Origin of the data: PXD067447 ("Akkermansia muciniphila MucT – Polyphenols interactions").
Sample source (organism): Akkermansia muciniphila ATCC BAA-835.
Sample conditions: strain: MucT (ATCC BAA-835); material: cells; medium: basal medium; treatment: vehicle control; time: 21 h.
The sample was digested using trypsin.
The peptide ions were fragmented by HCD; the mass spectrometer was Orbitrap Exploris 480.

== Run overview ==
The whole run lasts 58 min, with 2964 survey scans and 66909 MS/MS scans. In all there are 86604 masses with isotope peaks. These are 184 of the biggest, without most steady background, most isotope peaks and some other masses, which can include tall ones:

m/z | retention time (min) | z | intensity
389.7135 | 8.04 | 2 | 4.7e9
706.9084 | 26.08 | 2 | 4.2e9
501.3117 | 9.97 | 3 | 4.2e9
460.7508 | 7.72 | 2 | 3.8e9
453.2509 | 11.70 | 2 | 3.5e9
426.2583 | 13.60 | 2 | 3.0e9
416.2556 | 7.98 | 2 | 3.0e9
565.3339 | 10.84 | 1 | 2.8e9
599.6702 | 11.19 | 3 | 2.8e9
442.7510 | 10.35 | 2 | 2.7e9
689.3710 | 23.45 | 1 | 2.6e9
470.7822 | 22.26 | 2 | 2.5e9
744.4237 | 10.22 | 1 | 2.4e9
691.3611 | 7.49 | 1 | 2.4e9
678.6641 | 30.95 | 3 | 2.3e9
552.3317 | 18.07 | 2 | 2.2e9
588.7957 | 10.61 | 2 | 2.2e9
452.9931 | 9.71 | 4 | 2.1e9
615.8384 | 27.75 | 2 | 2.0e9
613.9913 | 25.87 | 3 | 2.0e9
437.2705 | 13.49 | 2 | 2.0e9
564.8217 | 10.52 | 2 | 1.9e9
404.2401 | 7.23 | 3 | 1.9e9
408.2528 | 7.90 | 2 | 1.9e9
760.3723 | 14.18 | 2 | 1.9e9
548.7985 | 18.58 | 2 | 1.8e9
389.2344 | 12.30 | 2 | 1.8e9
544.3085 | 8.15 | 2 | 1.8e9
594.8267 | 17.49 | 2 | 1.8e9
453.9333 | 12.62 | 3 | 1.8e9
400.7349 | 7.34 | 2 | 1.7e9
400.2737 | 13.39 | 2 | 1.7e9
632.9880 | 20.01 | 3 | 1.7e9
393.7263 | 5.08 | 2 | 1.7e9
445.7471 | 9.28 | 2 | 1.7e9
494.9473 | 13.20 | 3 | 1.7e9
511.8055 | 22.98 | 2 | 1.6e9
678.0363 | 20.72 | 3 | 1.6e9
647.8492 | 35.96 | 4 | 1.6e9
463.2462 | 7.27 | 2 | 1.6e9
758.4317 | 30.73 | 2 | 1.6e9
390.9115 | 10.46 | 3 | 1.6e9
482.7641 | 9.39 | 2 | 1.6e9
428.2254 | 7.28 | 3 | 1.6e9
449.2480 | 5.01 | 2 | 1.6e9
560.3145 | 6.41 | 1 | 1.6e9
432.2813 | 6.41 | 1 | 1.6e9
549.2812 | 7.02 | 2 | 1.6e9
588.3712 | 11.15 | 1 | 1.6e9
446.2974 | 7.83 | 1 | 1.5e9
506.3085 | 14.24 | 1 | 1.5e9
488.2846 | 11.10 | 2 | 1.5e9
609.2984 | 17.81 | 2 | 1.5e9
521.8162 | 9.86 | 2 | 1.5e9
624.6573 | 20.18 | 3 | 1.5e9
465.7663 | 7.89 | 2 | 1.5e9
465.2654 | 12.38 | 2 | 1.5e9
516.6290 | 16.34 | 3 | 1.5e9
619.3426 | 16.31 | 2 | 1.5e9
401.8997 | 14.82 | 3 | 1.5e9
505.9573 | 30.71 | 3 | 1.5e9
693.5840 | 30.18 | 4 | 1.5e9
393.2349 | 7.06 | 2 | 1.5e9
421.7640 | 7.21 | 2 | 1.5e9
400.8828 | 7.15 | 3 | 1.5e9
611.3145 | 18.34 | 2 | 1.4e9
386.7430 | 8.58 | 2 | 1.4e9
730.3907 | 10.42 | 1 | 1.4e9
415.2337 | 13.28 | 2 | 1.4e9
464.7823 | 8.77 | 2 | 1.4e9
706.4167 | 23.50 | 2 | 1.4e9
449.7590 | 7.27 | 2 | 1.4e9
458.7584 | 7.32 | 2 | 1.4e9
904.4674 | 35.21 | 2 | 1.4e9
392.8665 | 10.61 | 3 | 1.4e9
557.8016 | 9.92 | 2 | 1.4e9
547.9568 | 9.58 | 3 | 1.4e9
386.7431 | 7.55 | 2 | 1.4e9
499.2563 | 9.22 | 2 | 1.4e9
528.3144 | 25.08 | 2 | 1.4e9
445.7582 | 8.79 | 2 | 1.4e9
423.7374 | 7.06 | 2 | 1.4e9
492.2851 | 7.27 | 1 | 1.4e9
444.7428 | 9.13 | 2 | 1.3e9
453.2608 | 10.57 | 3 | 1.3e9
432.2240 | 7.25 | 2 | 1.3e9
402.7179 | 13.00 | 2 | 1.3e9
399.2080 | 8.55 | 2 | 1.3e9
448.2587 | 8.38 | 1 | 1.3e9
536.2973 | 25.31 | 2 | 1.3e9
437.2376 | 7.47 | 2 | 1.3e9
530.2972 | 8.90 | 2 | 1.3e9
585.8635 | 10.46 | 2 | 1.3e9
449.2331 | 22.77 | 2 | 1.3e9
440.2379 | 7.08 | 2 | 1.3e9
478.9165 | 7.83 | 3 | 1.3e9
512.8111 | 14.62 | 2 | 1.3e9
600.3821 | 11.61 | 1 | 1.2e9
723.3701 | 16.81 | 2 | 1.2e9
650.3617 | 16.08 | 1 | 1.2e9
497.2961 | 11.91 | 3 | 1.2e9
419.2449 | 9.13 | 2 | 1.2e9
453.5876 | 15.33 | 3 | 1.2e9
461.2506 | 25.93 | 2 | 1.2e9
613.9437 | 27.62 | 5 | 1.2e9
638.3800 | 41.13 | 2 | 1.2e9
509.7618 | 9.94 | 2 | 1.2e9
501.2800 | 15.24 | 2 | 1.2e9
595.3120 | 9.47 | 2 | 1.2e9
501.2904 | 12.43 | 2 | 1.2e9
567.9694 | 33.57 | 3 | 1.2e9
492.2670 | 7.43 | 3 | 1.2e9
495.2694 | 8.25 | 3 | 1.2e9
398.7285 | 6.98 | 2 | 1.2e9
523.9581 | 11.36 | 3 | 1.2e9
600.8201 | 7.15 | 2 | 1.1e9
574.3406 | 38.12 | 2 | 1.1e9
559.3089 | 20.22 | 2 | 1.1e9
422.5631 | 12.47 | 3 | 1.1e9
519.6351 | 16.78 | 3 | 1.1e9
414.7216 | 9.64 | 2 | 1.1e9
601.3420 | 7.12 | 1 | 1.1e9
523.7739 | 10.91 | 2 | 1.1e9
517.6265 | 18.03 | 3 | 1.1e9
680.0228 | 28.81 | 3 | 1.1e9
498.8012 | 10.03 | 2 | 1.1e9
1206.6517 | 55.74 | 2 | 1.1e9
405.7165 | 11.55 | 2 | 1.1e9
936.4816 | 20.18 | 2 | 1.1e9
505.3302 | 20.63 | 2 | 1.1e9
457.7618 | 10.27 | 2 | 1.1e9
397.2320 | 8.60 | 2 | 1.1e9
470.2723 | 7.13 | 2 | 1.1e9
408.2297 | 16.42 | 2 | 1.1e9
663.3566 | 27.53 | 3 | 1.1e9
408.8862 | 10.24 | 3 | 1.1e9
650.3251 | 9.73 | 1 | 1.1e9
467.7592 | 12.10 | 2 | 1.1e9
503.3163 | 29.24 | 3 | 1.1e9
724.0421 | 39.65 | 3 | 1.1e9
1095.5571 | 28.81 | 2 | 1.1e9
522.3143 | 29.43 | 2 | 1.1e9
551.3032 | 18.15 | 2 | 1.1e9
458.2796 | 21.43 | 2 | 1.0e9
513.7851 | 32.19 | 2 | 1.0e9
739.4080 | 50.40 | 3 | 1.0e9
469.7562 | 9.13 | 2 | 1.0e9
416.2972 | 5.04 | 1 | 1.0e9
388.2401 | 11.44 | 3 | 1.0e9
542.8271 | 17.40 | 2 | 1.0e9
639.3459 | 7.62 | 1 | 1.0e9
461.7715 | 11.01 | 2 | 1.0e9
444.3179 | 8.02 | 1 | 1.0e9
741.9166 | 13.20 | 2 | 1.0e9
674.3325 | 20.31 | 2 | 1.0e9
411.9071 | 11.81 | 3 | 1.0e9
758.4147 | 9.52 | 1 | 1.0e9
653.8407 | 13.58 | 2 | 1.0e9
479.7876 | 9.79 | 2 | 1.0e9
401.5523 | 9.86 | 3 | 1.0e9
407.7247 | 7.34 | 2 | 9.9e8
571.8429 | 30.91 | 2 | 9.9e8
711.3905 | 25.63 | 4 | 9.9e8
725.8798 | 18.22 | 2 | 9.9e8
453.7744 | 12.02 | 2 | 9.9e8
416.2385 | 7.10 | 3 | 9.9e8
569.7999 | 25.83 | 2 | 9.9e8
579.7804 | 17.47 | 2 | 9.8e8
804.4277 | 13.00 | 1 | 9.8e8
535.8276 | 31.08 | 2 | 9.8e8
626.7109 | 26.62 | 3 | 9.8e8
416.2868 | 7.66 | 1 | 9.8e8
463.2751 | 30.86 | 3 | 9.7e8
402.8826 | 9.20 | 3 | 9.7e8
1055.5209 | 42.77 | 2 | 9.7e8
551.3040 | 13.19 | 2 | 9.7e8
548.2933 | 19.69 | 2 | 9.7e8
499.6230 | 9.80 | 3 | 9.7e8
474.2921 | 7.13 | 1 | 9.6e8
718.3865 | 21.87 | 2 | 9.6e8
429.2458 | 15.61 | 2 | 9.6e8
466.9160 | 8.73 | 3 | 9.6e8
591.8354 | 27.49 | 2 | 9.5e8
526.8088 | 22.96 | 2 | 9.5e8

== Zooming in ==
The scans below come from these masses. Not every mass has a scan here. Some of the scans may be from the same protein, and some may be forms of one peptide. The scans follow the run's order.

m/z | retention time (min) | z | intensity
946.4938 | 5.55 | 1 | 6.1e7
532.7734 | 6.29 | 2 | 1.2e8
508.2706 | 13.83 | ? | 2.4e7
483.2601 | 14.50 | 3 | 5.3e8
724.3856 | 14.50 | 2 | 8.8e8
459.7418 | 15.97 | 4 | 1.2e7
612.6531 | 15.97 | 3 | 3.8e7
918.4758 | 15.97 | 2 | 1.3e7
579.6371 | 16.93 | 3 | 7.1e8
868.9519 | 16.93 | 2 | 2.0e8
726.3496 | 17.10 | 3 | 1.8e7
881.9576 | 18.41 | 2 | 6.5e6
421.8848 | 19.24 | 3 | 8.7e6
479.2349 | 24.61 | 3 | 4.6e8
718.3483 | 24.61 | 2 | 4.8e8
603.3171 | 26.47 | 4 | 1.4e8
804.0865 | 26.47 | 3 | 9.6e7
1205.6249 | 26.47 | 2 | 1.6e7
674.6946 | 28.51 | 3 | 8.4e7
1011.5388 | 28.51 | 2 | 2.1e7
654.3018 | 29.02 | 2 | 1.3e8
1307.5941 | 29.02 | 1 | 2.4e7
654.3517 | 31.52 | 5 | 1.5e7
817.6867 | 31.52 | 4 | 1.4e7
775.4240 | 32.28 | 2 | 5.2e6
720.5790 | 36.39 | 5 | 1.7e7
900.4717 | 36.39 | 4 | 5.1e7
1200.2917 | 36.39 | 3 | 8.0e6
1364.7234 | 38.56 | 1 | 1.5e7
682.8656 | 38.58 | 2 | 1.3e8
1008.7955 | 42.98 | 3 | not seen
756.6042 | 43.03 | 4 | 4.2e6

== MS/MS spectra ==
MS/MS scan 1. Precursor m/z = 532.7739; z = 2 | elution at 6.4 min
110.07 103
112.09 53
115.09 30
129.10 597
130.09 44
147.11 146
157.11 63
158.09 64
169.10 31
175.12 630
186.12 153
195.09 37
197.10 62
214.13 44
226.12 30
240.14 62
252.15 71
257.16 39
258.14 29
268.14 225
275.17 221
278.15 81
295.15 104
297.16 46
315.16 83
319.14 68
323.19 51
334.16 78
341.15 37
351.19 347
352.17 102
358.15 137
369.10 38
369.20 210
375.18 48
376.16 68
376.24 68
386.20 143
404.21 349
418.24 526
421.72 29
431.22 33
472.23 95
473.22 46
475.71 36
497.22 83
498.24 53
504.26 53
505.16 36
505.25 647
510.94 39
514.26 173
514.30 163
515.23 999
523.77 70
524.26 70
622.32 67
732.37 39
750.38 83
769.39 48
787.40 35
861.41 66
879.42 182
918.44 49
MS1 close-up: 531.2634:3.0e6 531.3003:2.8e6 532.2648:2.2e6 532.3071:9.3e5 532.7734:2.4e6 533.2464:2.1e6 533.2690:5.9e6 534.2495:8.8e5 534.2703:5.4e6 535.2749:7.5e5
Marked peaks:
y1-H2O	129.10
y7	879.42
b2	186.12
y1	147.11
y6	750.38
b3	315.16
y2	278.15
p-NH3^2	524.26
p-H2O^2	523.77
y5	622.32
y7-H2O	861.41
y8^2	504.26
b8	918.44
b7-H2O	769.39
b3-H2O	297.16
y1-NH3	130.09
y6-H2O	732.37
b7	787.40
b2-NH3	169.10
Hits:
#1 GKEQSKEMK (very strong)

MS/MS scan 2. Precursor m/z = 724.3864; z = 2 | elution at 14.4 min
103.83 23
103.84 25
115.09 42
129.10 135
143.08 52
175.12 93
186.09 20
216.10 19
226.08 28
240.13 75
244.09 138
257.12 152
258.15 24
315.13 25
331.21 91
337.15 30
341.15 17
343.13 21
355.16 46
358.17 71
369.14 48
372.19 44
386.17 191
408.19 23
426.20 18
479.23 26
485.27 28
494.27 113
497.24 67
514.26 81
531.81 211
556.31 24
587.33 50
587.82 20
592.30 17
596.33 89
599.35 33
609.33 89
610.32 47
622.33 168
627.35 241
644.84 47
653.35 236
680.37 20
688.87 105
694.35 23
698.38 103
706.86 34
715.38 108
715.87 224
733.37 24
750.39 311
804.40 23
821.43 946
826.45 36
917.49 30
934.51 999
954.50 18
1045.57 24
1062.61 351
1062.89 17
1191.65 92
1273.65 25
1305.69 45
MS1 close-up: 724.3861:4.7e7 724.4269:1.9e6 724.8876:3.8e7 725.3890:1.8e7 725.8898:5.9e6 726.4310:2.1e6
Marked peaks:
y8	934.51
y7	821.43
y9	1062.61
y6	750.39
b6	627.35
y11^2	653.35
p-NH3^2	715.87
y9^2	531.81
b4	386.17
y5	622.33
b3	257.12
int. NE	244.09
y4	494.27
p-H2O^2	715.38
y12^2	688.87
b7	698.38
y1	175.12
y10	1191.65
y3	331.21
b6-H2O	609.33
y10^2	596.33
b5	514.26
int. EK-H2O	240.13
a4	358.17
b5-NH3	497.24
b2	143.08
y10-H2O^2	587.33
b4-NH3	369.14
b6-NH3	610.32
y11-NH3^2	644.84
y11	1305.69
int. NEK	372.19
a2	115.09
b8	826.45
a6	599.35
y8-NH3	917.49
int. NEKL	485.27
int. ANE	315.13
b12	1273.65
int. EK	258.15
y9-NH3	1045.57
y7-NH3	804.40
b7-H2O	680.37
int. AN	186.09
int. NE-CO	216.10
b9	954.50
Hits:
#1 AANEKLAQQYGVR (very strong)

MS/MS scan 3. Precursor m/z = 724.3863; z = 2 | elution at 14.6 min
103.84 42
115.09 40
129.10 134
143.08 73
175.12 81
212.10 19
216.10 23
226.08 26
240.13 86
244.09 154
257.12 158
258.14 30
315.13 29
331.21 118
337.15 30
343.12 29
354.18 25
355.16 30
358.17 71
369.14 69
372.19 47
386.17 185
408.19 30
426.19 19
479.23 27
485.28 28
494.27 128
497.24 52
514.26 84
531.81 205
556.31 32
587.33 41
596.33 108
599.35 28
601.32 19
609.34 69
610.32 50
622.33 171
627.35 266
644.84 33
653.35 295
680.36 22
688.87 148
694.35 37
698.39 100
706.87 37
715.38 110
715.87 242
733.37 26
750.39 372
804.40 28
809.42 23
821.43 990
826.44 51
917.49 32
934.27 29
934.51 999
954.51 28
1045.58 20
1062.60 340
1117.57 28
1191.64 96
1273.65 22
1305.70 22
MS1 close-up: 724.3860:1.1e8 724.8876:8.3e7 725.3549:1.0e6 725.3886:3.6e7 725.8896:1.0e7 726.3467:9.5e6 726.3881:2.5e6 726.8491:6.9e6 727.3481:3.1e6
The same precursor as scan 2 and at about the same time. The peaks in common include scan 2's y8, y9, y9^2, y10, y10^2, y11, y11^2 and y12^2.
Marked peaks:
y8	934.51
y7	821.43
y6	750.39
y9	1062.60
y11^2	653.35
b6	627.35
p-NH3^2	715.87
y9^2	531.81
b4	386.17
y5	622.33
b3	257.12
int. NE	244.09
y12^2	688.87
y4	494.27
y3	331.21
p-H2O^2	715.38
y10^2	596.33
b7	698.39
y10	1191.64
int. EK-H2O	240.13
b5	514.26
y1	175.12
b2	143.08
a4	358.17
b4-NH3	369.14
b6-H2O	609.34
b5-NH3	497.24
b8	826.44
b6-NH3	610.32
int. NEK	372.19
y10-H2O^2	587.33
a2	115.09
y11-NH3^2	644.84
y8-NH3	917.49
int. EK	258.14
int. ANE	315.13
a6	599.35
b10	1117.57
b9	954.51
y7-NH3	804.40
int. NE-H2O	226.08
int. NEK-H2O	354.18
b8-NH3	809.42
int. NE-CO	216.10
y11	1305.70
b12	1273.65
y9-NH3	1045.58
Hits:
#1 AANEKLAQQYGVR (very strong)

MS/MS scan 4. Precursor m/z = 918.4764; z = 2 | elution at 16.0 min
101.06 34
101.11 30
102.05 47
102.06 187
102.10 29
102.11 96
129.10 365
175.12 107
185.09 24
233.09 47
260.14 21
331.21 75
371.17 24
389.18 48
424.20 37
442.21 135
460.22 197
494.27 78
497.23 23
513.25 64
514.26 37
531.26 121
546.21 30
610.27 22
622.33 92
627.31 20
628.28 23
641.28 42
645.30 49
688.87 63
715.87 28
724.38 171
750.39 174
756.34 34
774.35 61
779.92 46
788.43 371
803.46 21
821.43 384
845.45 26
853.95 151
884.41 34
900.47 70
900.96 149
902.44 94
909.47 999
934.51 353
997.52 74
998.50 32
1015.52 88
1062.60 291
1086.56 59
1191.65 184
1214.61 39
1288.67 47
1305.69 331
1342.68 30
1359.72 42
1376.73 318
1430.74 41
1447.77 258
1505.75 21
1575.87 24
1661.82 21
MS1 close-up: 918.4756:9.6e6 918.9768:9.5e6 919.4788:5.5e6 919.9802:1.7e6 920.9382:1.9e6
Against scan 2, this peptide measures about 388.18 Da heavier. The peaks in common include scan 2's y5, y6, y7, y8, y9, y10, y11 and y12^2. Shifted by that mass: scan 2's b2 to 531.26 (b5 here), b3 to 645.30 (b6 here), b4 to 774.35 (b7 here), b5 to 902.44 (b8 here), b6 to 1015.52 (b9 here).
Marked peaks:
p-H2O^2	909.47
y7	821.43
y14^2	788.43
y8	934.51
y11	1305.69
y12	1376.73
y9	1062.60
y13	1447.77
b4	460.22
a1	102.06
y10	1191.65
y6	750.39
y13^2	724.38
y15^2	853.95
b4-H2O	442.21
b5	531.26
y1	175.12
b8	902.44
y5	622.33
b9	1015.52
y4	494.27
y3	331.21
b9-H2O	997.52
b5-H2O	513.25
y12^2	688.87
b7	774.35
b10	1086.56
b6	645.30
b3	389.18
a2	233.09
y11-NH3	1288.67
y14-NH3^2	779.92
y13-NH3	1430.74
b11	1214.61
b7-H2O	756.34
b9-NH3	998.50
b12	1342.68
y13-NH3^2	715.87
y15-NH3^2	845.45
b3-H2O	371.17
y14	1575.87
b6-NH3	628.28
b13	1505.75
b15	1661.82
int. MK	260.14
Hits:
#1 EMKAANEKLAQQYGVR (very strong)

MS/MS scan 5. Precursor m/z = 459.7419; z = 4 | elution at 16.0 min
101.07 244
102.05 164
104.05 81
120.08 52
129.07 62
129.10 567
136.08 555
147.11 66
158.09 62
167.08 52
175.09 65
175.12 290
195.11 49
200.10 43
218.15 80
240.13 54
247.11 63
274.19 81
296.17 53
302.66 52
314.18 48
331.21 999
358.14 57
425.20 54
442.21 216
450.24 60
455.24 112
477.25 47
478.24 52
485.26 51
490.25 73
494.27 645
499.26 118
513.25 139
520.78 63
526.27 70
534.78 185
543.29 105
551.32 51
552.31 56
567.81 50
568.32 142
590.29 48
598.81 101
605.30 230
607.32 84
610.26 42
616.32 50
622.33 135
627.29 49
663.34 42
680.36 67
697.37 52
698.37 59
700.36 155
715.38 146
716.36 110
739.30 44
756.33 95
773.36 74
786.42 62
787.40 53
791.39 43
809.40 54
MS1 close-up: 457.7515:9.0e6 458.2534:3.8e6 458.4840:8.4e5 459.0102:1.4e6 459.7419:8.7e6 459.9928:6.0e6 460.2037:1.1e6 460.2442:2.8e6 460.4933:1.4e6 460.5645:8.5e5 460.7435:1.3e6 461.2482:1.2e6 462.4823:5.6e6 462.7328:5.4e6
Same neutral mass as scan 4, at another charge and at about the same time. The peaks in common include scan 4's y1, y3, y4 and y5.
Marked peaks:
y3	331.21
y4	494.27
immonium Y	136.08
y1	175.12
immonium Q	101.07
y5-NH3	605.30
b4-H2O	442.21
b10-H2O^2	534.78
a1	102.05
y13-H2O^2	715.38
b5-H2O	513.25
y5	622.33
b9-H2O^2	499.26
p-H2O^4	455.24
b11-H2O^2	598.81
b7-H2O	756.33
y2	274.19
immonium M	104.05
y1-NH3	158.09
b6-H2O	627.29
y3-NH3	314.18
y4-NH3	477.25
int. AQ	200.10
Hits:
#1 EMKAANEKLAQQYGVR (strong)
Probable second peptide in the scan: NRPSLEEFEKK (3+), giving y1 147.11, y4 551.32, b5 568.32, y5 680.36, b6 697.37, y6 809.40

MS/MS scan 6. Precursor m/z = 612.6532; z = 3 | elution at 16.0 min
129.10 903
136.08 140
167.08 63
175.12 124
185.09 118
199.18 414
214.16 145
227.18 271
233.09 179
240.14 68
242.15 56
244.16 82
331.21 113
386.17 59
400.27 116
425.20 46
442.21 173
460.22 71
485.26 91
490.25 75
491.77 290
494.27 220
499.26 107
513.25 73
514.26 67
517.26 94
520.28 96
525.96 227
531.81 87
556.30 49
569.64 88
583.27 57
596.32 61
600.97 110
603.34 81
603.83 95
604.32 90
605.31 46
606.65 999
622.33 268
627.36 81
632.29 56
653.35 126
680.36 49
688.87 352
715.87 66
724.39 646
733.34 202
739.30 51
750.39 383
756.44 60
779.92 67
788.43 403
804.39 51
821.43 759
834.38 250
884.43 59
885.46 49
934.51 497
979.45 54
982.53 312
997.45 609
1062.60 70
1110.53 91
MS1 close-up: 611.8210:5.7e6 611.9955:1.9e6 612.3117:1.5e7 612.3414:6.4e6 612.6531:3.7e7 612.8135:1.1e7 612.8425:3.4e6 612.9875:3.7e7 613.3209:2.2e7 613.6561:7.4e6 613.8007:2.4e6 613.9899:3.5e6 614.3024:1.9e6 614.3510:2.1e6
Same neutral mass as scan 4, at another charge and at about the same time. Shared peaks include that scan's y5, y6, y7, y8, y9, y12^2, y13^2 and y14^2.
Marked peaks:
p-H2O^3	606.65
y7	821.43
y13^2	724.39
y8	934.51
y14^2	788.43
y6	750.39
y12^2	688.87
y5	622.33
y14^3	525.96
y4	494.27
a2	233.09
b4-H2O	442.21
immonium Y	136.08
y11^2	653.35
y1	175.12
y3	331.21
b9-H2O^2	499.26
y15^3	569.64
y9^2	531.81
b5-H2O	513.25
b4	460.22
y9	1062.60
y14-NH3^2	779.92
y13-NH3^2	715.87
y10^2	596.32
int. AANE	386.17
b8-H2O	884.43
y7-NH3	804.39
y12-NH3^2	680.36
y5-NH3	605.31
Hits:
#1 EMKAANEKLAQQYGVR (very strong)
Probable second peptide in the scan: ILYTTDGSEPK (2+), giving b2 227.18, y2 244.16, y5 517.26, y6 632.29, y7 733.34, y8 834.38, y9 997.45, y10 1110.53

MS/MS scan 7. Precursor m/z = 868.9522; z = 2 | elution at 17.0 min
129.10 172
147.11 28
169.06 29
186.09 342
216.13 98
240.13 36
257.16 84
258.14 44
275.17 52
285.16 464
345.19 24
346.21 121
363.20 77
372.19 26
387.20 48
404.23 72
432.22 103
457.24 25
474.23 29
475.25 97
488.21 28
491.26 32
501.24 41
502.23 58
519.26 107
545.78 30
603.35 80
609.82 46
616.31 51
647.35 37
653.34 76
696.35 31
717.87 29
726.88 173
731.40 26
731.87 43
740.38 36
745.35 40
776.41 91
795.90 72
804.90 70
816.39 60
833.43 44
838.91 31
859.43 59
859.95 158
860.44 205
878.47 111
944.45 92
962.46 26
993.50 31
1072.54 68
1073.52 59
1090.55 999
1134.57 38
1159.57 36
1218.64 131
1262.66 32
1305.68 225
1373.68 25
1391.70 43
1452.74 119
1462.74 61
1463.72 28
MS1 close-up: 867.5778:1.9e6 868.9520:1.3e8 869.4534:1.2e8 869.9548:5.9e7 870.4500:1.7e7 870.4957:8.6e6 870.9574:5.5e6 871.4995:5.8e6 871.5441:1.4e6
Marked peaks:
y9	1090.55
b3	285.16
b2	186.09
y11	1305.68
p-NH3^2	860.44
y12^2	726.88
y1-H2O	129.10
p-H2O^2	859.95
y10	1218.64
y3	346.21
y12	1452.74
y7	878.47
b5	519.26
b4	432.22
int. SK	216.13
y4	475.25
y13^2	776.41
a3	257.16
y5	603.35
int. FSK	363.20
y11^2	653.34
a4	404.23
b14^2	795.90
y9-H2O	1072.54
b13	1462.74
y9-NH3	1073.52
b8	859.43
b5-NH3	502.23
y2	275.17
int. PDFQK	616.31
y10^2	609.82
y14^2	833.43
y2-NH3	258.14
b12	1391.70
b13^2	731.87
b5-H2O	501.24
int. PDFQKE	745.35
b6	647.35
a5	491.26
b11	1262.66
b12^2	696.35
y8	993.50
y9^2	545.78
y12-H2O^2	717.87
b2-NH3	169.06
int. PDFQ	488.21
y1	147.11
y6	731.40
y4-H2O	457.24
b12-H2O	1373.68
int. FSK-H2O	345.19
Hits:
#1 ANVFSKPDFQKEAQK (very strong)

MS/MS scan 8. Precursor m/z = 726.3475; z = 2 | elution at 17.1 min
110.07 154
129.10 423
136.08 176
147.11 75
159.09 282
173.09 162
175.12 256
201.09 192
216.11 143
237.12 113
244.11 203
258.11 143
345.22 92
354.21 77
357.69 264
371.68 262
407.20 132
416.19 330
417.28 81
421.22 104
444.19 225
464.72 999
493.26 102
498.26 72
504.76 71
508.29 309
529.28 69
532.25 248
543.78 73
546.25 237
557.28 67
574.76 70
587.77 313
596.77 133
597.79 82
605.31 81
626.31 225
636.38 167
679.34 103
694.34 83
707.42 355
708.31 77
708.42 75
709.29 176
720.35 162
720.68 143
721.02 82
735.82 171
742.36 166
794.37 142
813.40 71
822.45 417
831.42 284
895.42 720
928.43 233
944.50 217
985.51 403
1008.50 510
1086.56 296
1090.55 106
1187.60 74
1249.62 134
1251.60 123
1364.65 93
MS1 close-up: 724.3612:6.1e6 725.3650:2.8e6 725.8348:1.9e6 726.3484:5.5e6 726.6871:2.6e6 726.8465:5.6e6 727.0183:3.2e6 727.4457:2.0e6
Marked peaks:
y8	895.42
y9	1008.50
y1-H2O	129.10
a4	416.19
y8-CH4SO	831.42
immonium W	159.09
b4	444.19
y11^2	626.31
y9-CH4SO	944.50
b2	201.09
a2	173.09
b3	258.11
y7	794.37
y11	1251.60
y6	679.34
p-CH4SO^2	694.34
y10^2	597.79
y4	417.28
y1	147.11
y11-CH4SO	1187.60
y9^2	504.76
Hits:
#1 AEGWITDM[Oxidation]DAAKK (very strong)

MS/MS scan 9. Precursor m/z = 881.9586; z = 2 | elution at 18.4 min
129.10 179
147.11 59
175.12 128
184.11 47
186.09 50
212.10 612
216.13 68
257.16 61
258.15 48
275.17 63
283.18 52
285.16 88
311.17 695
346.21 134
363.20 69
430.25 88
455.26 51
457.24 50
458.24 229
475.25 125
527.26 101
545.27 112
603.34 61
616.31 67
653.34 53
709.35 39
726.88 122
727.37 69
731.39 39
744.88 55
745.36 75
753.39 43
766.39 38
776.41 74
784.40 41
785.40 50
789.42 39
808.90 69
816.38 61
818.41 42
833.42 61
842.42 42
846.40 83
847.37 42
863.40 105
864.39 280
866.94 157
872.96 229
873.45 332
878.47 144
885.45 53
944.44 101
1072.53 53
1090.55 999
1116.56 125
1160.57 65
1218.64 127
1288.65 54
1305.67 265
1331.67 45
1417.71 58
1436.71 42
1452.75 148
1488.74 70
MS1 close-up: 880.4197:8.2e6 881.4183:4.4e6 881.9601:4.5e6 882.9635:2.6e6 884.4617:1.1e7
Compared with scan 7, the neutral mass is about 26.01 Da heavier. The peaks in common include scan 7's y9, y10, y11, y11^2, y12, y12^2, y13^2 and y14^2. Moved by the same mass: that scan's b2 to 212.10, b3 to 311.17, b4 to 458.24, b5 to 545.27, b8 to 885.45.
Marked peaks:
y9	1090.55
b3	311.17
b2	212.10
p-NH3^2	873.45
y11	1305.67
p-H2O^2	872.96
b4	458.24
y1-H2O	129.10
y12	1452.75
y7	878.47
y3	346.21
y10	1218.64
y4	475.25
y12^2	726.88
b5	545.27
b5-H2O	527.26
a4	430.25
y13^2	776.41
b13	1488.74
b14^2	808.90
int. FSK	363.20
int. SK	216.13
int. PDFQK	616.31
b10	1160.57
y2	275.17
y14^2	833.42
y5	603.34
y2-H2O	257.16
y1	147.11
b12	1417.71
b13^2	744.88
b11	1288.65
b8	885.45
y11^2	653.34
y9-H2O	1072.53
a3	283.18
y4-H2O	457.24
y2-NH3	258.15
a2	184.11
b7-NH3	753.39
b12^2	709.35
Hits:
#1 [Delta:H(2)C(2)]-ANVFSKPDFQKEAQK (strong)

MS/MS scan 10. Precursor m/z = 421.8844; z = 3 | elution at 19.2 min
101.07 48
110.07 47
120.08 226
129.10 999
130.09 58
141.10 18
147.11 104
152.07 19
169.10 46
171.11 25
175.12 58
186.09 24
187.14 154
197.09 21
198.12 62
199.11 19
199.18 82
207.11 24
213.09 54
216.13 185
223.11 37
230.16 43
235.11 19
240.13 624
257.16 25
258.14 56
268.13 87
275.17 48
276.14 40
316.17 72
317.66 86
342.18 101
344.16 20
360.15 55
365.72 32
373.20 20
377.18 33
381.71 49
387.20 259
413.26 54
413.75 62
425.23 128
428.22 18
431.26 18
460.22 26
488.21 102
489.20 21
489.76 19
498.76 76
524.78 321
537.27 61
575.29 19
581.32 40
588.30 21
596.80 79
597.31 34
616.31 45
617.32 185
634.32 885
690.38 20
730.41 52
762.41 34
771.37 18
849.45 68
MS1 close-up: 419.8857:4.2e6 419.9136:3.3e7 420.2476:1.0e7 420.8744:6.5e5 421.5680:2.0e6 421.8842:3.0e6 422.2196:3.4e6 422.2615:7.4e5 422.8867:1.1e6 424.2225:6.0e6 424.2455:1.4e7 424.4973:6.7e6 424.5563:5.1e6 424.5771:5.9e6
Relative to scan 7, the neutral mass is about 473.26 Da lighter. The peaks in common include that scan's y1 and y2. Moved by the same mass, divided by the ion's charge: scan 7's y14^2 to 596.80 (y10^2 here).
Marked peaks:
y1-H2O	129.10
y5	634.32
a3	240.13
immonium F	120.08
int. SK	216.13
y7^2	425.23
y1	147.11
int. PDFQ	488.21
b3	268.13
y5^2	317.66
y10^2	596.80
y8^2	498.76
y7	849.45
int. SK-H2O	198.12
y4	537.27
y1-NH3	130.09
y2-NH3	258.14
int. PDF	360.15
int. PD	213.09
y6^2	381.71
immonium Q	101.07
y2	275.17
int. N[Ammonia-loss]V-CO	169.10
y5-H2O	616.31
int. FQ	276.14
y6	762.41
y2-H2O	257.16
int. FS-CO	207.11
int. N[Ammonia-loss]V	197.09
y10-NH3^2	588.30
y6-NH3^2	373.20
int. N[Ammonia-loss]VF	344.16
int. FS	235.11
int. SKPD	428.22
Hits:
#1 AN[Ammonia-loss]VFSKPDFQK (weak)

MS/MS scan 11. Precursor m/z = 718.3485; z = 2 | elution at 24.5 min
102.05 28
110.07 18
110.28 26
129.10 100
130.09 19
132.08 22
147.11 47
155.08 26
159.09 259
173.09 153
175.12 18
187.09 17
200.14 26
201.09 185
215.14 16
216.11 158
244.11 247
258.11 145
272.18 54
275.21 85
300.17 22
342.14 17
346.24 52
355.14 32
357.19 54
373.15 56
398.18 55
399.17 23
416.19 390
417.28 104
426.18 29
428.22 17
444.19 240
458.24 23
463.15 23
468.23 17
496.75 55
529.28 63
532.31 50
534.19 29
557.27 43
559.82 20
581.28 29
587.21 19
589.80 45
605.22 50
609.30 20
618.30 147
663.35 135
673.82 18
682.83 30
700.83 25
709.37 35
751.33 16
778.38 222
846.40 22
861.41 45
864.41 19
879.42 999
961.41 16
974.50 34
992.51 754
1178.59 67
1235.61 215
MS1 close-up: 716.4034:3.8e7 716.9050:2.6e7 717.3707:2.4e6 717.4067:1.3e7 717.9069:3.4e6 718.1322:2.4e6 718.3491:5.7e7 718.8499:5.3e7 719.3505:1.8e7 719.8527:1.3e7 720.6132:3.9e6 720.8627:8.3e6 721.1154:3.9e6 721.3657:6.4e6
Compared with scan 8, the neutral mass is about 16.00 Da lighter. The peaks in common include scan 8's b2, b3, b4, y1 and y4. Moved by the same mass, divided by the ion's charge: scan 8's y6 to 663.35, y7 to 778.38, y8 to 879.42, y9 to 992.51, y9^2 to 496.75.
Marked peaks:
y8	879.42
y9	992.51
a4	416.19
immonium W	159.09
int. GW	244.11
b4	444.19
y7	778.38
y11	1235.61
b2	201.09
int. GW-CO	216.11
a2	173.09
y11^2	618.30
b3	258.11
y6	663.35
y4	417.28
y1-H2O	129.10
y2	275.21
y10	1178.59
a5	529.28
int. EGW	373.15
y9^2	496.75
int. WI-CO	272.18
int. GWI	357.19
y3	346.24
y5	532.31
y1	147.11
y10^2	589.80
y8-H2O	861.41
b5	557.27
y9-H2O	974.50
int. EGW-H2O	355.14
y12^2	682.83
b4-H2O	426.18
y10-NH3^2	581.28
immonium E	102.05
int. AK	200.14
int. TDMD	463.15
int. GWIT	458.24
int. WI	300.17
y11-H2O^2	609.30
y1-NH3	130.09
y12-H2O^2	673.82
int. IT	215.14
Hits:
#1 AEGWITDMDAAKK (very strong)

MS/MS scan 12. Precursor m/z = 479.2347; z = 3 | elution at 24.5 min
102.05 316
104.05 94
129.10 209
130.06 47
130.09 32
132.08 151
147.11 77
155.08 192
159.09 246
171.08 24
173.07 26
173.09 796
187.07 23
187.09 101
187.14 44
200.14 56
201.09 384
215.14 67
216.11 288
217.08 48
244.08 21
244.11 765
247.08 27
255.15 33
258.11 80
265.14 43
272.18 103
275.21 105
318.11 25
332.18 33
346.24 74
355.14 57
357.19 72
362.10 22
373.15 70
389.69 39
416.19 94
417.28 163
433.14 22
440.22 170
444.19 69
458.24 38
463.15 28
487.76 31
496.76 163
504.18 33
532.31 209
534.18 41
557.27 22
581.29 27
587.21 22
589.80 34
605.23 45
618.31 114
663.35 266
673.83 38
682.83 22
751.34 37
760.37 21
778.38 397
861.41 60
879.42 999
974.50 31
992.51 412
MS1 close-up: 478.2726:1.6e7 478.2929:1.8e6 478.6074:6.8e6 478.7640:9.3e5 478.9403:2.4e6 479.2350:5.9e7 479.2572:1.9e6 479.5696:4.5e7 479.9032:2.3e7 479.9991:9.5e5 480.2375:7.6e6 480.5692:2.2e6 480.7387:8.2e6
The same neutral mass as scan 11, at another charge and at about the same time. Recurring here: scan 11's y6, y7, y8, y9, y9^2, y10^2, y11^2 and y12^2.
Marked peaks:
y8	879.42
a2	173.09
int. GW	244.11
y9	992.51
y7	778.38
b2	201.09
immonium E	102.05
int. GW-CO	216.11
y6	663.35
immonium W	159.09
y1-H2O	129.10
y5	532.31
y8^2	440.22
y9^2	496.76
y4	417.28
y11^2	618.31
y2	275.21
a4	416.19
immonium M	104.05
b3	258.11
y1	147.11
y3	346.24
int. GWI	357.19
int. EGW	373.15
b4	444.19
int. IT	215.14
y8-H2O	861.41
int. EGW-H2O	355.14
int. AK	200.14
int. TD	217.08
int. IT-CO	187.14
y7^2	389.69
y12-H2O^2	673.83
int. GWIT	458.24
y10^2	589.80
y6^2	332.18
y1-NH3	130.09
y9-H2O	974.50
int. TDMD	463.15
int. DM	247.08
y10-NH3^2	581.29
int. MDA	318.11
int. EG	187.07
int. DMD	362.10
y12^2	682.83
b5	557.27
y7-H2O	760.37
Hits:
#1 AEGWITDMDAAKK (very strong)

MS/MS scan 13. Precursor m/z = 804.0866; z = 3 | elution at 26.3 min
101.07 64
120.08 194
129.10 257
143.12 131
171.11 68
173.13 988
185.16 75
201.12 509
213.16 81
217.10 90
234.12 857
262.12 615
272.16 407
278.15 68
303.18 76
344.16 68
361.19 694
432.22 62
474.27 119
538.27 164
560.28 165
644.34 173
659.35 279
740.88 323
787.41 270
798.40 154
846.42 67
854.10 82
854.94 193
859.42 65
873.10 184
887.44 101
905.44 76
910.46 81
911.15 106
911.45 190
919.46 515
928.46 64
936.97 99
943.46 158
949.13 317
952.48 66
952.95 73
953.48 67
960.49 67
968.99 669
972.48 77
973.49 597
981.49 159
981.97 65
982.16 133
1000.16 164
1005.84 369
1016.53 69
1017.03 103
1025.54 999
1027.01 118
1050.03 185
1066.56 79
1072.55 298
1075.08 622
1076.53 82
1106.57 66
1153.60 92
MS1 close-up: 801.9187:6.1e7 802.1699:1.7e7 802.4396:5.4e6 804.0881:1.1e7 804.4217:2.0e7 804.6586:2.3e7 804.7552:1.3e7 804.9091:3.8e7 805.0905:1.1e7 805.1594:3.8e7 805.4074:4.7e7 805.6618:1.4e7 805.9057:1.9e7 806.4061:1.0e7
Marked peaks:
y17^2	1025.54
a2	234.12
b3	361.19
y16^2	968.99
y18^2	1075.08
b2	262.12
y15^2	919.46
y12^2	740.88
y11^2	659.35
y1-H2O	129.10
immonium F	120.08
y14^2	854.94
y13^2	798.40
b4	474.27
y17-NH3^2	1017.03
b9-NH3	1076.53
y15-H2O^2	910.46
int. VL	213.16
y18-NH3^2	1066.56
int. VL-CO	185.16
y17-H2O^2	1016.53
y2	278.15
b3-NH3	344.16
y14-NH3^2	846.42
immonium Q	101.07
Hits:
#1 NFVLVELDYPRGKEQSKEMK (strong)
Probable second peptide in the scan: TVAVNNGPNHLHGGIQGFDSKVWQVQEAGR (4+), giving b2 201.12, b3 272.16, y3 303.18, y4 432.22, y5 560.28, y7 787.41, y8 973.49, y9 1072.55

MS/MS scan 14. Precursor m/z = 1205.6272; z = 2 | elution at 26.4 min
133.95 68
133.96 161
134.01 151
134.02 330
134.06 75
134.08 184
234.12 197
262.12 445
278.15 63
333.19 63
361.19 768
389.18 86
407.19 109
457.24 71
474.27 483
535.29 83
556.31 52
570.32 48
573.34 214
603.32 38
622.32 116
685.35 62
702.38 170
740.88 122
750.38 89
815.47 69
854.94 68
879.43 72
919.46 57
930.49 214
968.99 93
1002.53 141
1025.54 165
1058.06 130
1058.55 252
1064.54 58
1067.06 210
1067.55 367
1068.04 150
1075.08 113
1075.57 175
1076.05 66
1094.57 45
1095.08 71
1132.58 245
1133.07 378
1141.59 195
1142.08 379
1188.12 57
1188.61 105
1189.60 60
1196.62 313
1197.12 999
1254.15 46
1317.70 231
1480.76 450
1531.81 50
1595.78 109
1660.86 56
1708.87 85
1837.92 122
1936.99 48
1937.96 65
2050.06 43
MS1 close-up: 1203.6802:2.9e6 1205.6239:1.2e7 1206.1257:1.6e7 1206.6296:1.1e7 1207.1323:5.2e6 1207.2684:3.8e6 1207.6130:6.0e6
The same neutral mass as scan 13, at another charge and at about the same time. Recurring here: that scan's b4, y2, y12^2, y14^2, y15^2, y16^2, y17^2 and y18^2.
Marked peaks:
p-NH3^2	1197.12
b3	361.19
b4	474.27
y12	1480.76
b2	262.12
b19^2 isotope	1133.07
p-H2O^2	1196.62
b18-NH3^2	1058.55
b19^2	1132.58
y11	1317.70
b8	930.49
b5	573.34
b18^2	1067.06
a2	234.12
b6	702.38
y17^2	1025.54
b17^2	1002.53
b18-H2O^2	1058.06
y15	1837.92
y12^2	740.88
y5	622.32
y18^2	1075.08
y3	407.19
y13	1595.78
y16^2	968.99
y6	750.38
y3-H2O	389.18
y14	1708.87
y4	535.29
y7	879.43
b4-NH3	457.24
b7	815.47
y14^2	854.94
y2	278.15
a3	333.19
b6-NH3	685.35
y9	1064.54
y15^2	919.46
b14	1660.86
b5-NH3	556.31
b13	1531.81
y16	1936.99
y17	2050.06
Hits:
#1 NFVLVELDYPRGKEQSKEMK (very strong)

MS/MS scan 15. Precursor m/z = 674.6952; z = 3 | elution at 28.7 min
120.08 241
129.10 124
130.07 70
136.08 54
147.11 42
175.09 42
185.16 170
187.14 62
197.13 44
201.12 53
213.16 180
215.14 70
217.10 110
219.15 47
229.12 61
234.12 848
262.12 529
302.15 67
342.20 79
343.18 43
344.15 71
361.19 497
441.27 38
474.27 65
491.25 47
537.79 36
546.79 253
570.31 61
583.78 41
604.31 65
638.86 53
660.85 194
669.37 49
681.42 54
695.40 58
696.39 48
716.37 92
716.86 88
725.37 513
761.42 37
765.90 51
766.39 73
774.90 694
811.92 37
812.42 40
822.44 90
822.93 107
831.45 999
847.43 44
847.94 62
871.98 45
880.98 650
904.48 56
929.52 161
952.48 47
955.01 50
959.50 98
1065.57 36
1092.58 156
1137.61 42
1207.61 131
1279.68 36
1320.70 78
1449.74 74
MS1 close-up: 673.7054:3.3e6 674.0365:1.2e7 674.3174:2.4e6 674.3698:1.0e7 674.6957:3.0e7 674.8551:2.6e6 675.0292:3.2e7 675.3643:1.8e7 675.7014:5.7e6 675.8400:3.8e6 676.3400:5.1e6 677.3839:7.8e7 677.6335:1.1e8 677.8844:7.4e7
Relative to scan 13, this peptide measures about 388.17 Da lighter. Shared peaks include scan 13's b2, b3 and b4. Shifted by that mass, divided by the ion's charge: that scan's y12^2 to 546.79 (y9^2 here), y13^2 to 604.31 (y10^2 here), y14^2 to 660.85 (y11^2 here), y15^2 to 725.37 (y12^2 here), y16^2 to 774.90 (y13^2 here).
Marked peaks:
y14^2	831.45
a2	234.12
y13^2	774.90
y15^2	880.98
b2	262.12
y12^2	725.37
b3	361.19
y9^2	546.79
immonium F	120.08
y11^2	660.85
int. VL	213.16
int. VL-CO	185.16
y8	929.52
y9	1092.58
y10	1207.61
y1-H2O	129.10
y14-NH3^2	822.93
y12-H2O^2	716.37
y14-H2O^2	822.44
y12-NH3^2	716.86
int. LVE	342.20
y11	1320.70
y12	1449.74
y13-NH3^2	766.39
y10^2	604.31
b4	474.27
int. VE	229.12
immonium Y	136.08
int. VE-CO	201.12
y13-H2O^2	765.90
y4	491.25
y15-H2O^2	871.98
b3-H2O	343.18
y1	147.11
int. VLVE	441.27
y9-H2O^2	537.79
Hits:
#1 NFVLVELDYPRGKEQSK (very strong)

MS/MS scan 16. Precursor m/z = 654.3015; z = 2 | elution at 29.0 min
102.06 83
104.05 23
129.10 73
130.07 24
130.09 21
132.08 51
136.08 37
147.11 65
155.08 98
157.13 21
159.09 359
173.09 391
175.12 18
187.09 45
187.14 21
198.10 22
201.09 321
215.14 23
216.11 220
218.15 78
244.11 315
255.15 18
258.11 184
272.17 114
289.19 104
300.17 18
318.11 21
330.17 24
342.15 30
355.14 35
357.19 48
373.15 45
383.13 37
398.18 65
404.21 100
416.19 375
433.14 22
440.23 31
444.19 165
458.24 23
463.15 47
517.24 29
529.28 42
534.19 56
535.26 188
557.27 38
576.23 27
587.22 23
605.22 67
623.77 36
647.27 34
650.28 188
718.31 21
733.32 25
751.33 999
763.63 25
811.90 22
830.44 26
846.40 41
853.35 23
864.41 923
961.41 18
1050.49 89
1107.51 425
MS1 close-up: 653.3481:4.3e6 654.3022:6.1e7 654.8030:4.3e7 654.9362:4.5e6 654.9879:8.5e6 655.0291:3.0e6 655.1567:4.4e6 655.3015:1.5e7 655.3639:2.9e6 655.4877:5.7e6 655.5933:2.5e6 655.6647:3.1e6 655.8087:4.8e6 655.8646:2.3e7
Against scan 12, this peptide measures about 128.09 Da lighter. Shared peaks include that scan's b2, b3, b4, b5 and y1. Shifted by that mass: scan 12's y3 to 218.15 (y2 here), y4 to 289.19 (y3 here), y5 to 404.21 (y4 here), y6 to 535.26 (y5 here), y7 to 650.28 (y6 here).
Marked peaks:
y7	751.33
y8	864.41
y10	1107.51
a2	173.09
a4	416.19
immonium W	159.09
b2	201.09
int. GW	244.11
int. GW-CO	216.11
y5	535.26
y6	650.28
b3	258.11
b4	444.19
int. WI-CO	272.17
y3	289.19
y4	404.21
y9	1050.49
immonium E	102.06
y2	218.15
y1-H2O	129.10
y1	147.11
int. GWI	357.19
int. TDMD	463.15
int. EGW	373.15
y8-H2O	846.40
b5	557.27
int. EGW-H2O	355.14
y5-H2O	517.24
y7-H2O	733.32
int. ITD	330.17
int. IT	215.14
immonium M	104.05
int. GWIT	458.24
int. DMDA	433.14
y1-NH3	130.09
int. IT-CO	187.14
int. MDA	318.11
int. WI	300.17
Hits:
#1 AEGWITDMDAAK (very strong)

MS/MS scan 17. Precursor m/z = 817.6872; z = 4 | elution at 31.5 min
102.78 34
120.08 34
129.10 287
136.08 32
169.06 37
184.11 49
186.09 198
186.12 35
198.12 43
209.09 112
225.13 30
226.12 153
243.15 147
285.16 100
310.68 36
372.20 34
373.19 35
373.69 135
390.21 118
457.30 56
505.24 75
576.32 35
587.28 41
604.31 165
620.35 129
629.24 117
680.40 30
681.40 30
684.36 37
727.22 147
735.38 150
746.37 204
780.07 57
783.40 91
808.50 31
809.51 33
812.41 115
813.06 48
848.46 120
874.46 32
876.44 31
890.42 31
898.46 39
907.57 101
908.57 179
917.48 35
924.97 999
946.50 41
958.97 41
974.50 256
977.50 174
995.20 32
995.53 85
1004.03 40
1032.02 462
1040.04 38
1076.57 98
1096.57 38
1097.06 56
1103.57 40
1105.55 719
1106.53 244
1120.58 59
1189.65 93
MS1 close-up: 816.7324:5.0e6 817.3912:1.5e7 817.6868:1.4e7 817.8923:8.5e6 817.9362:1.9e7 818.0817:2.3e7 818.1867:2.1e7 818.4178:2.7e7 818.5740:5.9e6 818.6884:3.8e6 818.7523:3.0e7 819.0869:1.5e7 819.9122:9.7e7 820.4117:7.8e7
Marked peaks:
y1-H2O	129.10
b2	186.09
y8	977.50
y6	735.38
y5	620.35
y7	848.46
b3	285.16
y9	1076.57
y10	1189.65
y25^3 isotope	995.53
b19^2 isotope	1097.06
b18^2	1040.04
b19^2	1096.57
b2-NH3	169.06
y5^2	310.68
immonium F	120.08
y25^3	995.20
y22^3	874.46
immonium Y	136.08
Hits:
#1 ANVFSKPDFQKEAQKNFVLVELDYPRGK (strong)
Probable second peptide in the scan: NKFDVPATVLTIEYDPNRTCR (3+), giving b2 243.15, b3 390.21, b4 505.24, b5 604.31, y6 746.37

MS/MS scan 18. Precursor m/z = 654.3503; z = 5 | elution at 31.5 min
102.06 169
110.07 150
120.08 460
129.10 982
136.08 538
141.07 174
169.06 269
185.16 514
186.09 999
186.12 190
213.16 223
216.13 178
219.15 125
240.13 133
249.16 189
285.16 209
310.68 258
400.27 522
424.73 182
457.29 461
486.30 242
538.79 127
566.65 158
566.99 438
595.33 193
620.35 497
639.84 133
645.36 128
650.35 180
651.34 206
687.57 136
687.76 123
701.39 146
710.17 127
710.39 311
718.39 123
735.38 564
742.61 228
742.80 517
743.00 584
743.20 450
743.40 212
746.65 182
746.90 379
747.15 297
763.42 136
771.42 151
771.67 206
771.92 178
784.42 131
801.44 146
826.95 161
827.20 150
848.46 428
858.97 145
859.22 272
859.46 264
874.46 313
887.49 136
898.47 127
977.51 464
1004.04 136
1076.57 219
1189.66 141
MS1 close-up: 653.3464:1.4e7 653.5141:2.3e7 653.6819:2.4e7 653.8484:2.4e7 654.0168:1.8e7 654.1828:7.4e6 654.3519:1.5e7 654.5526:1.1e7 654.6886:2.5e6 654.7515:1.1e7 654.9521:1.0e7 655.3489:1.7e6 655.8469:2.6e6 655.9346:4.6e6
The same neutral mass as scan 17, at another charge and at about the same time. Shared peaks include scan 17's y5, y5^2, y6, y7, y8, y9, y10 and y22^3.
Marked peaks:
b2	186.09
y1-H2O	129.10
y6	735.38
immonium Y	136.08
y5	620.35
y8	977.51
y4	457.29
immonium F	120.08
y7	848.46
y22^3	874.46
b2-NH3	169.06
y5^2	310.68
y9	1076.57
b3	285.16
y10^2	595.33
y7^2	424.73
immonium E	102.06
y10	1189.66
y9^2	538.79
Hits:
#1 ANVFSKPDFQKEAQKNFVLVELDYPRGK (strong)

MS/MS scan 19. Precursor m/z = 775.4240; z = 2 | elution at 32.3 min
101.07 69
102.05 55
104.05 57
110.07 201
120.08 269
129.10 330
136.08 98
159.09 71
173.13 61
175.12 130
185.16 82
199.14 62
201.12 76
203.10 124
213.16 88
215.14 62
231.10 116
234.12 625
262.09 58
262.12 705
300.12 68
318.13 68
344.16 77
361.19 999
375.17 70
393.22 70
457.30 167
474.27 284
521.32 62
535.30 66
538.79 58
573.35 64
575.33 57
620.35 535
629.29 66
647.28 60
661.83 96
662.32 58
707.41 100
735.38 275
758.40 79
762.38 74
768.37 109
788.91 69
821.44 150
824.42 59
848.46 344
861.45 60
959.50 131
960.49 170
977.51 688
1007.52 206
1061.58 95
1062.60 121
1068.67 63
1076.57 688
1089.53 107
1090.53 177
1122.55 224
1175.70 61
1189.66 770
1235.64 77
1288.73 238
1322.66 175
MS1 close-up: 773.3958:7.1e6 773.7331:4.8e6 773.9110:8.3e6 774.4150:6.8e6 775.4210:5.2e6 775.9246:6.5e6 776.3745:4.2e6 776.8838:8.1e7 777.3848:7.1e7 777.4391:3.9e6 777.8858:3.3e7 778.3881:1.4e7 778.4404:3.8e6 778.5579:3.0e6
Against scan 15, the neutral mass is about 472.23 Da lighter. Shared peaks include that scan's b2, b3 and b4. Moved by the same mass, divided by the ion's charge: that scan's y9 to 620.35 (y5 here), y10 to 735.38 (y6 here), y11 to 848.46 (y7 here), y12 to 977.51 (y8 here), y13^2 to 538.79 (y9^2 here).
Marked peaks:
b3	361.19
y10	1189.66
b2	262.12
y8	977.51
y9	1076.57
a2	234.12
y5	620.35
y7	848.46
y1-H2O	129.10
b4	474.27
y6	735.38
immonium F	120.08
y11	1288.73
y8-H2O	959.50
immonium Y	136.08
int. VL	213.16
int. VL-CO	185.16
b3-NH3	344.16
y9^2	538.79
immonium E	102.05
Hits:
#1 NFVLVELDYPRGK (very strong)

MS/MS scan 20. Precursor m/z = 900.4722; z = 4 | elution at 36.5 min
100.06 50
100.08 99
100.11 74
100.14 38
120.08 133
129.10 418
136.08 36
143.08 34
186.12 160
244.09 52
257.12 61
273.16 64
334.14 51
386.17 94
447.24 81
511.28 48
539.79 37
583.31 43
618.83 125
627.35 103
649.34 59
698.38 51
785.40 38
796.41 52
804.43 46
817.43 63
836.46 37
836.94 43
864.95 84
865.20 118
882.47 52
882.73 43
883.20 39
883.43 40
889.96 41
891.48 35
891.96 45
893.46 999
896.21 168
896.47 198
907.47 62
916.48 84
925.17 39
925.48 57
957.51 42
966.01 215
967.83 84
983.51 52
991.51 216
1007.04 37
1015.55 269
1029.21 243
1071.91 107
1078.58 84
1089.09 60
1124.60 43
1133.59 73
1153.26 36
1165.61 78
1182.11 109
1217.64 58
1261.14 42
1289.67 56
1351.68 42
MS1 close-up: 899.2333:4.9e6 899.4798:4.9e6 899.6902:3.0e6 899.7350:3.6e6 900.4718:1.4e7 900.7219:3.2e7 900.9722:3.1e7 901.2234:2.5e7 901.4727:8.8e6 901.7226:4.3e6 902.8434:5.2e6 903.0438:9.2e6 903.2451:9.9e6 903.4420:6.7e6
Relative to scan 2, this peptide measures about 2151.10 Da heavier. Shared peaks include that scan's b2, b3, b4, b6 and b7.
Marked peaks:
y9	893.46
b19^2	1015.55
y30^3	1029.21
y29^3	991.51
b18^2	966.01
p-NH3^4 isotope	896.47
p-NH3^4	896.21
int. GK	186.12
immonium F	120.08
y13^2	618.83
y33^4 isotope	865.20
b22^2	1182.11
y31^3	1071.91
b6	627.35
b4	386.17
b17^2	916.48
y28^3	967.83
y11	1078.58
y33^4	864.95
y9^2	447.24
y12	1165.61
int. SGK	273.16
b15^2	817.43
b17-H2O^2	907.47
b3	257.12
b20^2	1089.09
y7	649.34
b23^2	1217.64
b25^2	1289.67
y8	796.41
y20^2	983.51
y26^3	882.47
int. NE	244.09
b7	698.38
int. FAD	334.14
y10^2	511.28
y12^2	583.31
b21^2	1124.60
b18-NH3^2	957.51
y14	1351.68
b24^2	1261.14
y16^2	785.40
y11^2	539.79
b19-NH3^2	1007.04
immonium Y	136.08
b2	143.08
Hits:
#1 AANEKLAQQYGVRGFPTVVFADASGKPFGGFVGGR (very strong)

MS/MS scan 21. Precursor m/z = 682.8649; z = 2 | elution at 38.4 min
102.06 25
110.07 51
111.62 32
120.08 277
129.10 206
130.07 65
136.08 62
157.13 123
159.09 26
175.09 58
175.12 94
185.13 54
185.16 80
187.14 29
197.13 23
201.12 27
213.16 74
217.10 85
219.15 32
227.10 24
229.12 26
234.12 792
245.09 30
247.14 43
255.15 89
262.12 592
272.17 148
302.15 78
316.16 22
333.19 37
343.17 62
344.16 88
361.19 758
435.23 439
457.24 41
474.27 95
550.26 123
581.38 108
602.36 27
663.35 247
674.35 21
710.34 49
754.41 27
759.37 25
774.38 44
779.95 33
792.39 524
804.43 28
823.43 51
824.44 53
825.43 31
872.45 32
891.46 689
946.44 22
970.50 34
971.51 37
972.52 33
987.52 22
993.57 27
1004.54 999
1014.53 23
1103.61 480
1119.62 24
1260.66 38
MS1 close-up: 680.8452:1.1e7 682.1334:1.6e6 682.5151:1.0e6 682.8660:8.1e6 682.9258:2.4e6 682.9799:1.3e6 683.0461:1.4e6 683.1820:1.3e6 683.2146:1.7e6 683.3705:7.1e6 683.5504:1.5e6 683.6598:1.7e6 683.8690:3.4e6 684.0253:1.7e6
Relative to scan 19, the neutral mass is about 185.12 Da lighter. The peaks in common include scan 19's b2, b3 and b4. Shifted by that mass: that scan's y5 to 435.23 (y3 here), y6 to 550.26 (y4 here), y7 to 663.35 (y5 here), y8 to 792.39 (y6 here), y9 to 891.46 (y7 here).
Marked peaks:
y8	1004.54
a2	234.12
b3	361.19
y7	891.46
b2	262.12
y6	792.39
y9	1103.61
y3	435.23
immonium F	120.08
y5	663.35
y2	272.17
y4	550.26
b4	474.27
y1	175.12
y2-NH3	255.15
b3-NH3	344.16
int. VL-CO	185.16
int. VL	213.16
immonium Y	136.08
b3-H2O	343.17
y6-H2O	774.38
int. FV	247.14
a3	333.19
int. FV-CO	219.15
b2-NH3	245.09
int. VE-CO	201.12
int. VE	229.12
immonium E	102.06
p-NH3^2	674.35
Hits:
#1 NFVLVELDYPR (very strong)

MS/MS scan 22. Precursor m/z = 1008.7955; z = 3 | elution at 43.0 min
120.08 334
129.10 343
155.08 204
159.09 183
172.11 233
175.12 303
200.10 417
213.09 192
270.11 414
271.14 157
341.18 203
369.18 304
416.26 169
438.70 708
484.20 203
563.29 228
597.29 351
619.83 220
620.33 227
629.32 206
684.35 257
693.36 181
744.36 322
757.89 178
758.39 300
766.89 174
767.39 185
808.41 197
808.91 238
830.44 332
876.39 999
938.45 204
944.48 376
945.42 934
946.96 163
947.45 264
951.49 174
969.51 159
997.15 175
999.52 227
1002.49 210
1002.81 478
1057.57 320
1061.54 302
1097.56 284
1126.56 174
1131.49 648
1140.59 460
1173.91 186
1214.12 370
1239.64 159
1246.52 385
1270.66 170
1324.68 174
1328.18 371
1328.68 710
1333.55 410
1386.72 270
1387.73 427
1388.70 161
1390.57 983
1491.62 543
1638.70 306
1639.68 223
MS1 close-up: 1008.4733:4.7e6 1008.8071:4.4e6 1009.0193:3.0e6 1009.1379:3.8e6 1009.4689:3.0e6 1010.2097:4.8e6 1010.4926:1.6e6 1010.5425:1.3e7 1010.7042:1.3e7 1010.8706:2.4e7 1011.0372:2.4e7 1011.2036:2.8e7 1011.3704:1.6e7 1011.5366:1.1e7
Marked peaks:
y12-H2O	1390.57
b20^2	1131.49
y13-H2O	1491.62
y11-H2O	1333.55
y10-H2O	1246.52
immonium F	120.08
y14-H2O	1638.70
y1	175.12
b13^2	758.39
b14^2	808.91
y4	563.29
b11^2	620.33
y14-NH3	1639.68
b17^2	938.45
a2	155.08
b7	767.39
immonium W	159.09
b10	1126.56
y3	416.26
b11	1239.64
Hits:
#1 [Gln->pyro-Glu]-QAAEQKKDLMIEFTGSDWCPPCM[Oxidation]QLR (strong)
Probable second peptide in the scan: DPGVDLFSAGQWVDVIGTSKGKGFQGAMR (3+), giving b2 213.09, b3 270.11, b4 369.18, b5 484.20, b6 597.29, y13 1324.68

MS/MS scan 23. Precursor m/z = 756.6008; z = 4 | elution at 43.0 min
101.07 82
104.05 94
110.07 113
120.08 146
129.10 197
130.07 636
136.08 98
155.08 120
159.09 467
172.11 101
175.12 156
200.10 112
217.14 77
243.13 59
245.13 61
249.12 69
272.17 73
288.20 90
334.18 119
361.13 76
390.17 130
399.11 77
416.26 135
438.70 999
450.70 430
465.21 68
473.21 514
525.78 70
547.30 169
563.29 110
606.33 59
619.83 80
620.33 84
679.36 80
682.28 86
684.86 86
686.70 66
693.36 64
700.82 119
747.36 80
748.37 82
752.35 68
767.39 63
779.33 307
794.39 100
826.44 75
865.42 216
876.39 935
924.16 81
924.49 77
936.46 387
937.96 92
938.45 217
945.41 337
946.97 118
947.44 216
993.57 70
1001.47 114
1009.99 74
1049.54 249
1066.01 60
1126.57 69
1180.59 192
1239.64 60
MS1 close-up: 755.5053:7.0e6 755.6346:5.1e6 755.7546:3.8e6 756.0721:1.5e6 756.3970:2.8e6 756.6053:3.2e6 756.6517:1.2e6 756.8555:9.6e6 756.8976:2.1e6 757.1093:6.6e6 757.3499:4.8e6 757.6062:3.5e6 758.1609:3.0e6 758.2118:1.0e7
Marked peaks: none made
Hits: not identified

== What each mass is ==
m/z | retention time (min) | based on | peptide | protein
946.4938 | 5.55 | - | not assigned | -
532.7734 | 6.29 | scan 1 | GKEQSKEMK | Thioredoxin domain (B2ULU7)
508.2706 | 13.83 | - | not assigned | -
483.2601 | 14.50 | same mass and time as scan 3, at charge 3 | AANEKLAQQYGVR | Thioredoxin domain (B2ULU7)
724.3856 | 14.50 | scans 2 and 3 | AANEKLAQQYGVR | Thioredoxin domain (B2ULU7)
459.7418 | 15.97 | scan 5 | EMKAANEKLAQQYGVR | Thioredoxin domain (B2ULU7)
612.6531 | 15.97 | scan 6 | EMKAANEKLAQQYGVR | Thioredoxin domain (B2ULU7)
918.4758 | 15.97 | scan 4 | EMKAANEKLAQQYGVR | Thioredoxin domain (B2ULU7)
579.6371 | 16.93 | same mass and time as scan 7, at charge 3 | ANVFSKPDFQKEAQK | Thioredoxin domain (B2ULU7)
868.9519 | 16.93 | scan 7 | ANVFSKPDFQKEAQK | Thioredoxin domain (B2ULU7)
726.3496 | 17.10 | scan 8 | AEGWITDM[Oxidation]DAAKK | Thioredoxin domain (B2ULU7)
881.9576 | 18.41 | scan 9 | [Delta:H(2)C(2)]-ANVFSKPDFQKEAQK | Thioredoxin domain (B2ULU7)
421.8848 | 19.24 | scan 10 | AN[Ammonia-loss]VFSKPDFQK (uncertain) | Thioredoxin domain (B2ULU7), if the peptide is right
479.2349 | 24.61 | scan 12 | AEGWITDMDAAKK | Thioredoxin domain (B2ULU7)
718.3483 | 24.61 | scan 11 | AEGWITDMDAAKK | Thioredoxin domain (B2ULU7)
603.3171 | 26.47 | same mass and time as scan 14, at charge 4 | NFVLVELDYPRGKEQSKEMK | Thioredoxin domain (B2ULU7)
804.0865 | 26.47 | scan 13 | NFVLVELDYPRGKEQSKEMK | Thioredoxin domain (B2ULU7)
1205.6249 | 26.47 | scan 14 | NFVLVELDYPRGKEQSKEMK | Thioredoxin domain (B2ULU7)
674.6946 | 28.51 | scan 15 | NFVLVELDYPRGKEQSK | Thioredoxin domain (B2ULU7)
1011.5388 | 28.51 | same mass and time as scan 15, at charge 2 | NFVLVELDYPRGKEQSK | Thioredoxin domain (B2ULU7)
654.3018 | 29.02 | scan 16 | AEGWITDMDAAK | Thioredoxin domain (B2ULU7)
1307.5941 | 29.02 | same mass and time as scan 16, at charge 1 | AEGWITDMDAAK | Thioredoxin domain (B2ULU7)
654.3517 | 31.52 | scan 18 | ANVFSKPDFQKEAQKNFVLVELDYPRGK | Thioredoxin domain (B2ULU7)
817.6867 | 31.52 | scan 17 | ANVFSKPDFQKEAQKNFVLVELDYPRGK | Thioredoxin domain (B2ULU7)
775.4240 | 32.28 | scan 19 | NFVLVELDYPRGK | Thioredoxin domain (B2ULU7)
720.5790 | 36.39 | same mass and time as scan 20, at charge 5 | AANEKLAQQYGVRGFPTVVFADASGKPFGGFVGGR | Thioredoxin domain (B2ULU7)
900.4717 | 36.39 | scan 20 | AANEKLAQQYGVRGFPTVVFADASGKPFGGFVGGR | Thioredoxin domain (B2ULU7)
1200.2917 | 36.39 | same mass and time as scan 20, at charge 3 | AANEKLAQQYGVRGFPTVVFADASGKPFGGFVGGR | Thioredoxin domain (B2ULU7)
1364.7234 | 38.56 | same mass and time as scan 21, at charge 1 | NFVLVELDYPR | Thioredoxin domain (B2ULU7)
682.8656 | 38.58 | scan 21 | NFVLVELDYPR | Thioredoxin domain (B2ULU7)
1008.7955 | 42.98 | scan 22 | [Gln->pyro-Glu]-QAAEQKKDLMIEFTGSDWCPPCM[Oxidation]QLR | Thioredoxin domain (B2ULU7)
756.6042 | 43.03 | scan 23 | not assigned | -

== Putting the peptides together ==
- Scans 1, 2, 3, 4, 5, 6, 7, 8, 9, 11, 12, 13, 14, 15, 16, 17, 18, 19, 20, 21 and 22: 13 peptides of Thioredoxin domain (Amuc_0147, B2ULU7). These scans cover residues 20-128 of its 321 residues. Scan 10 may belong here too.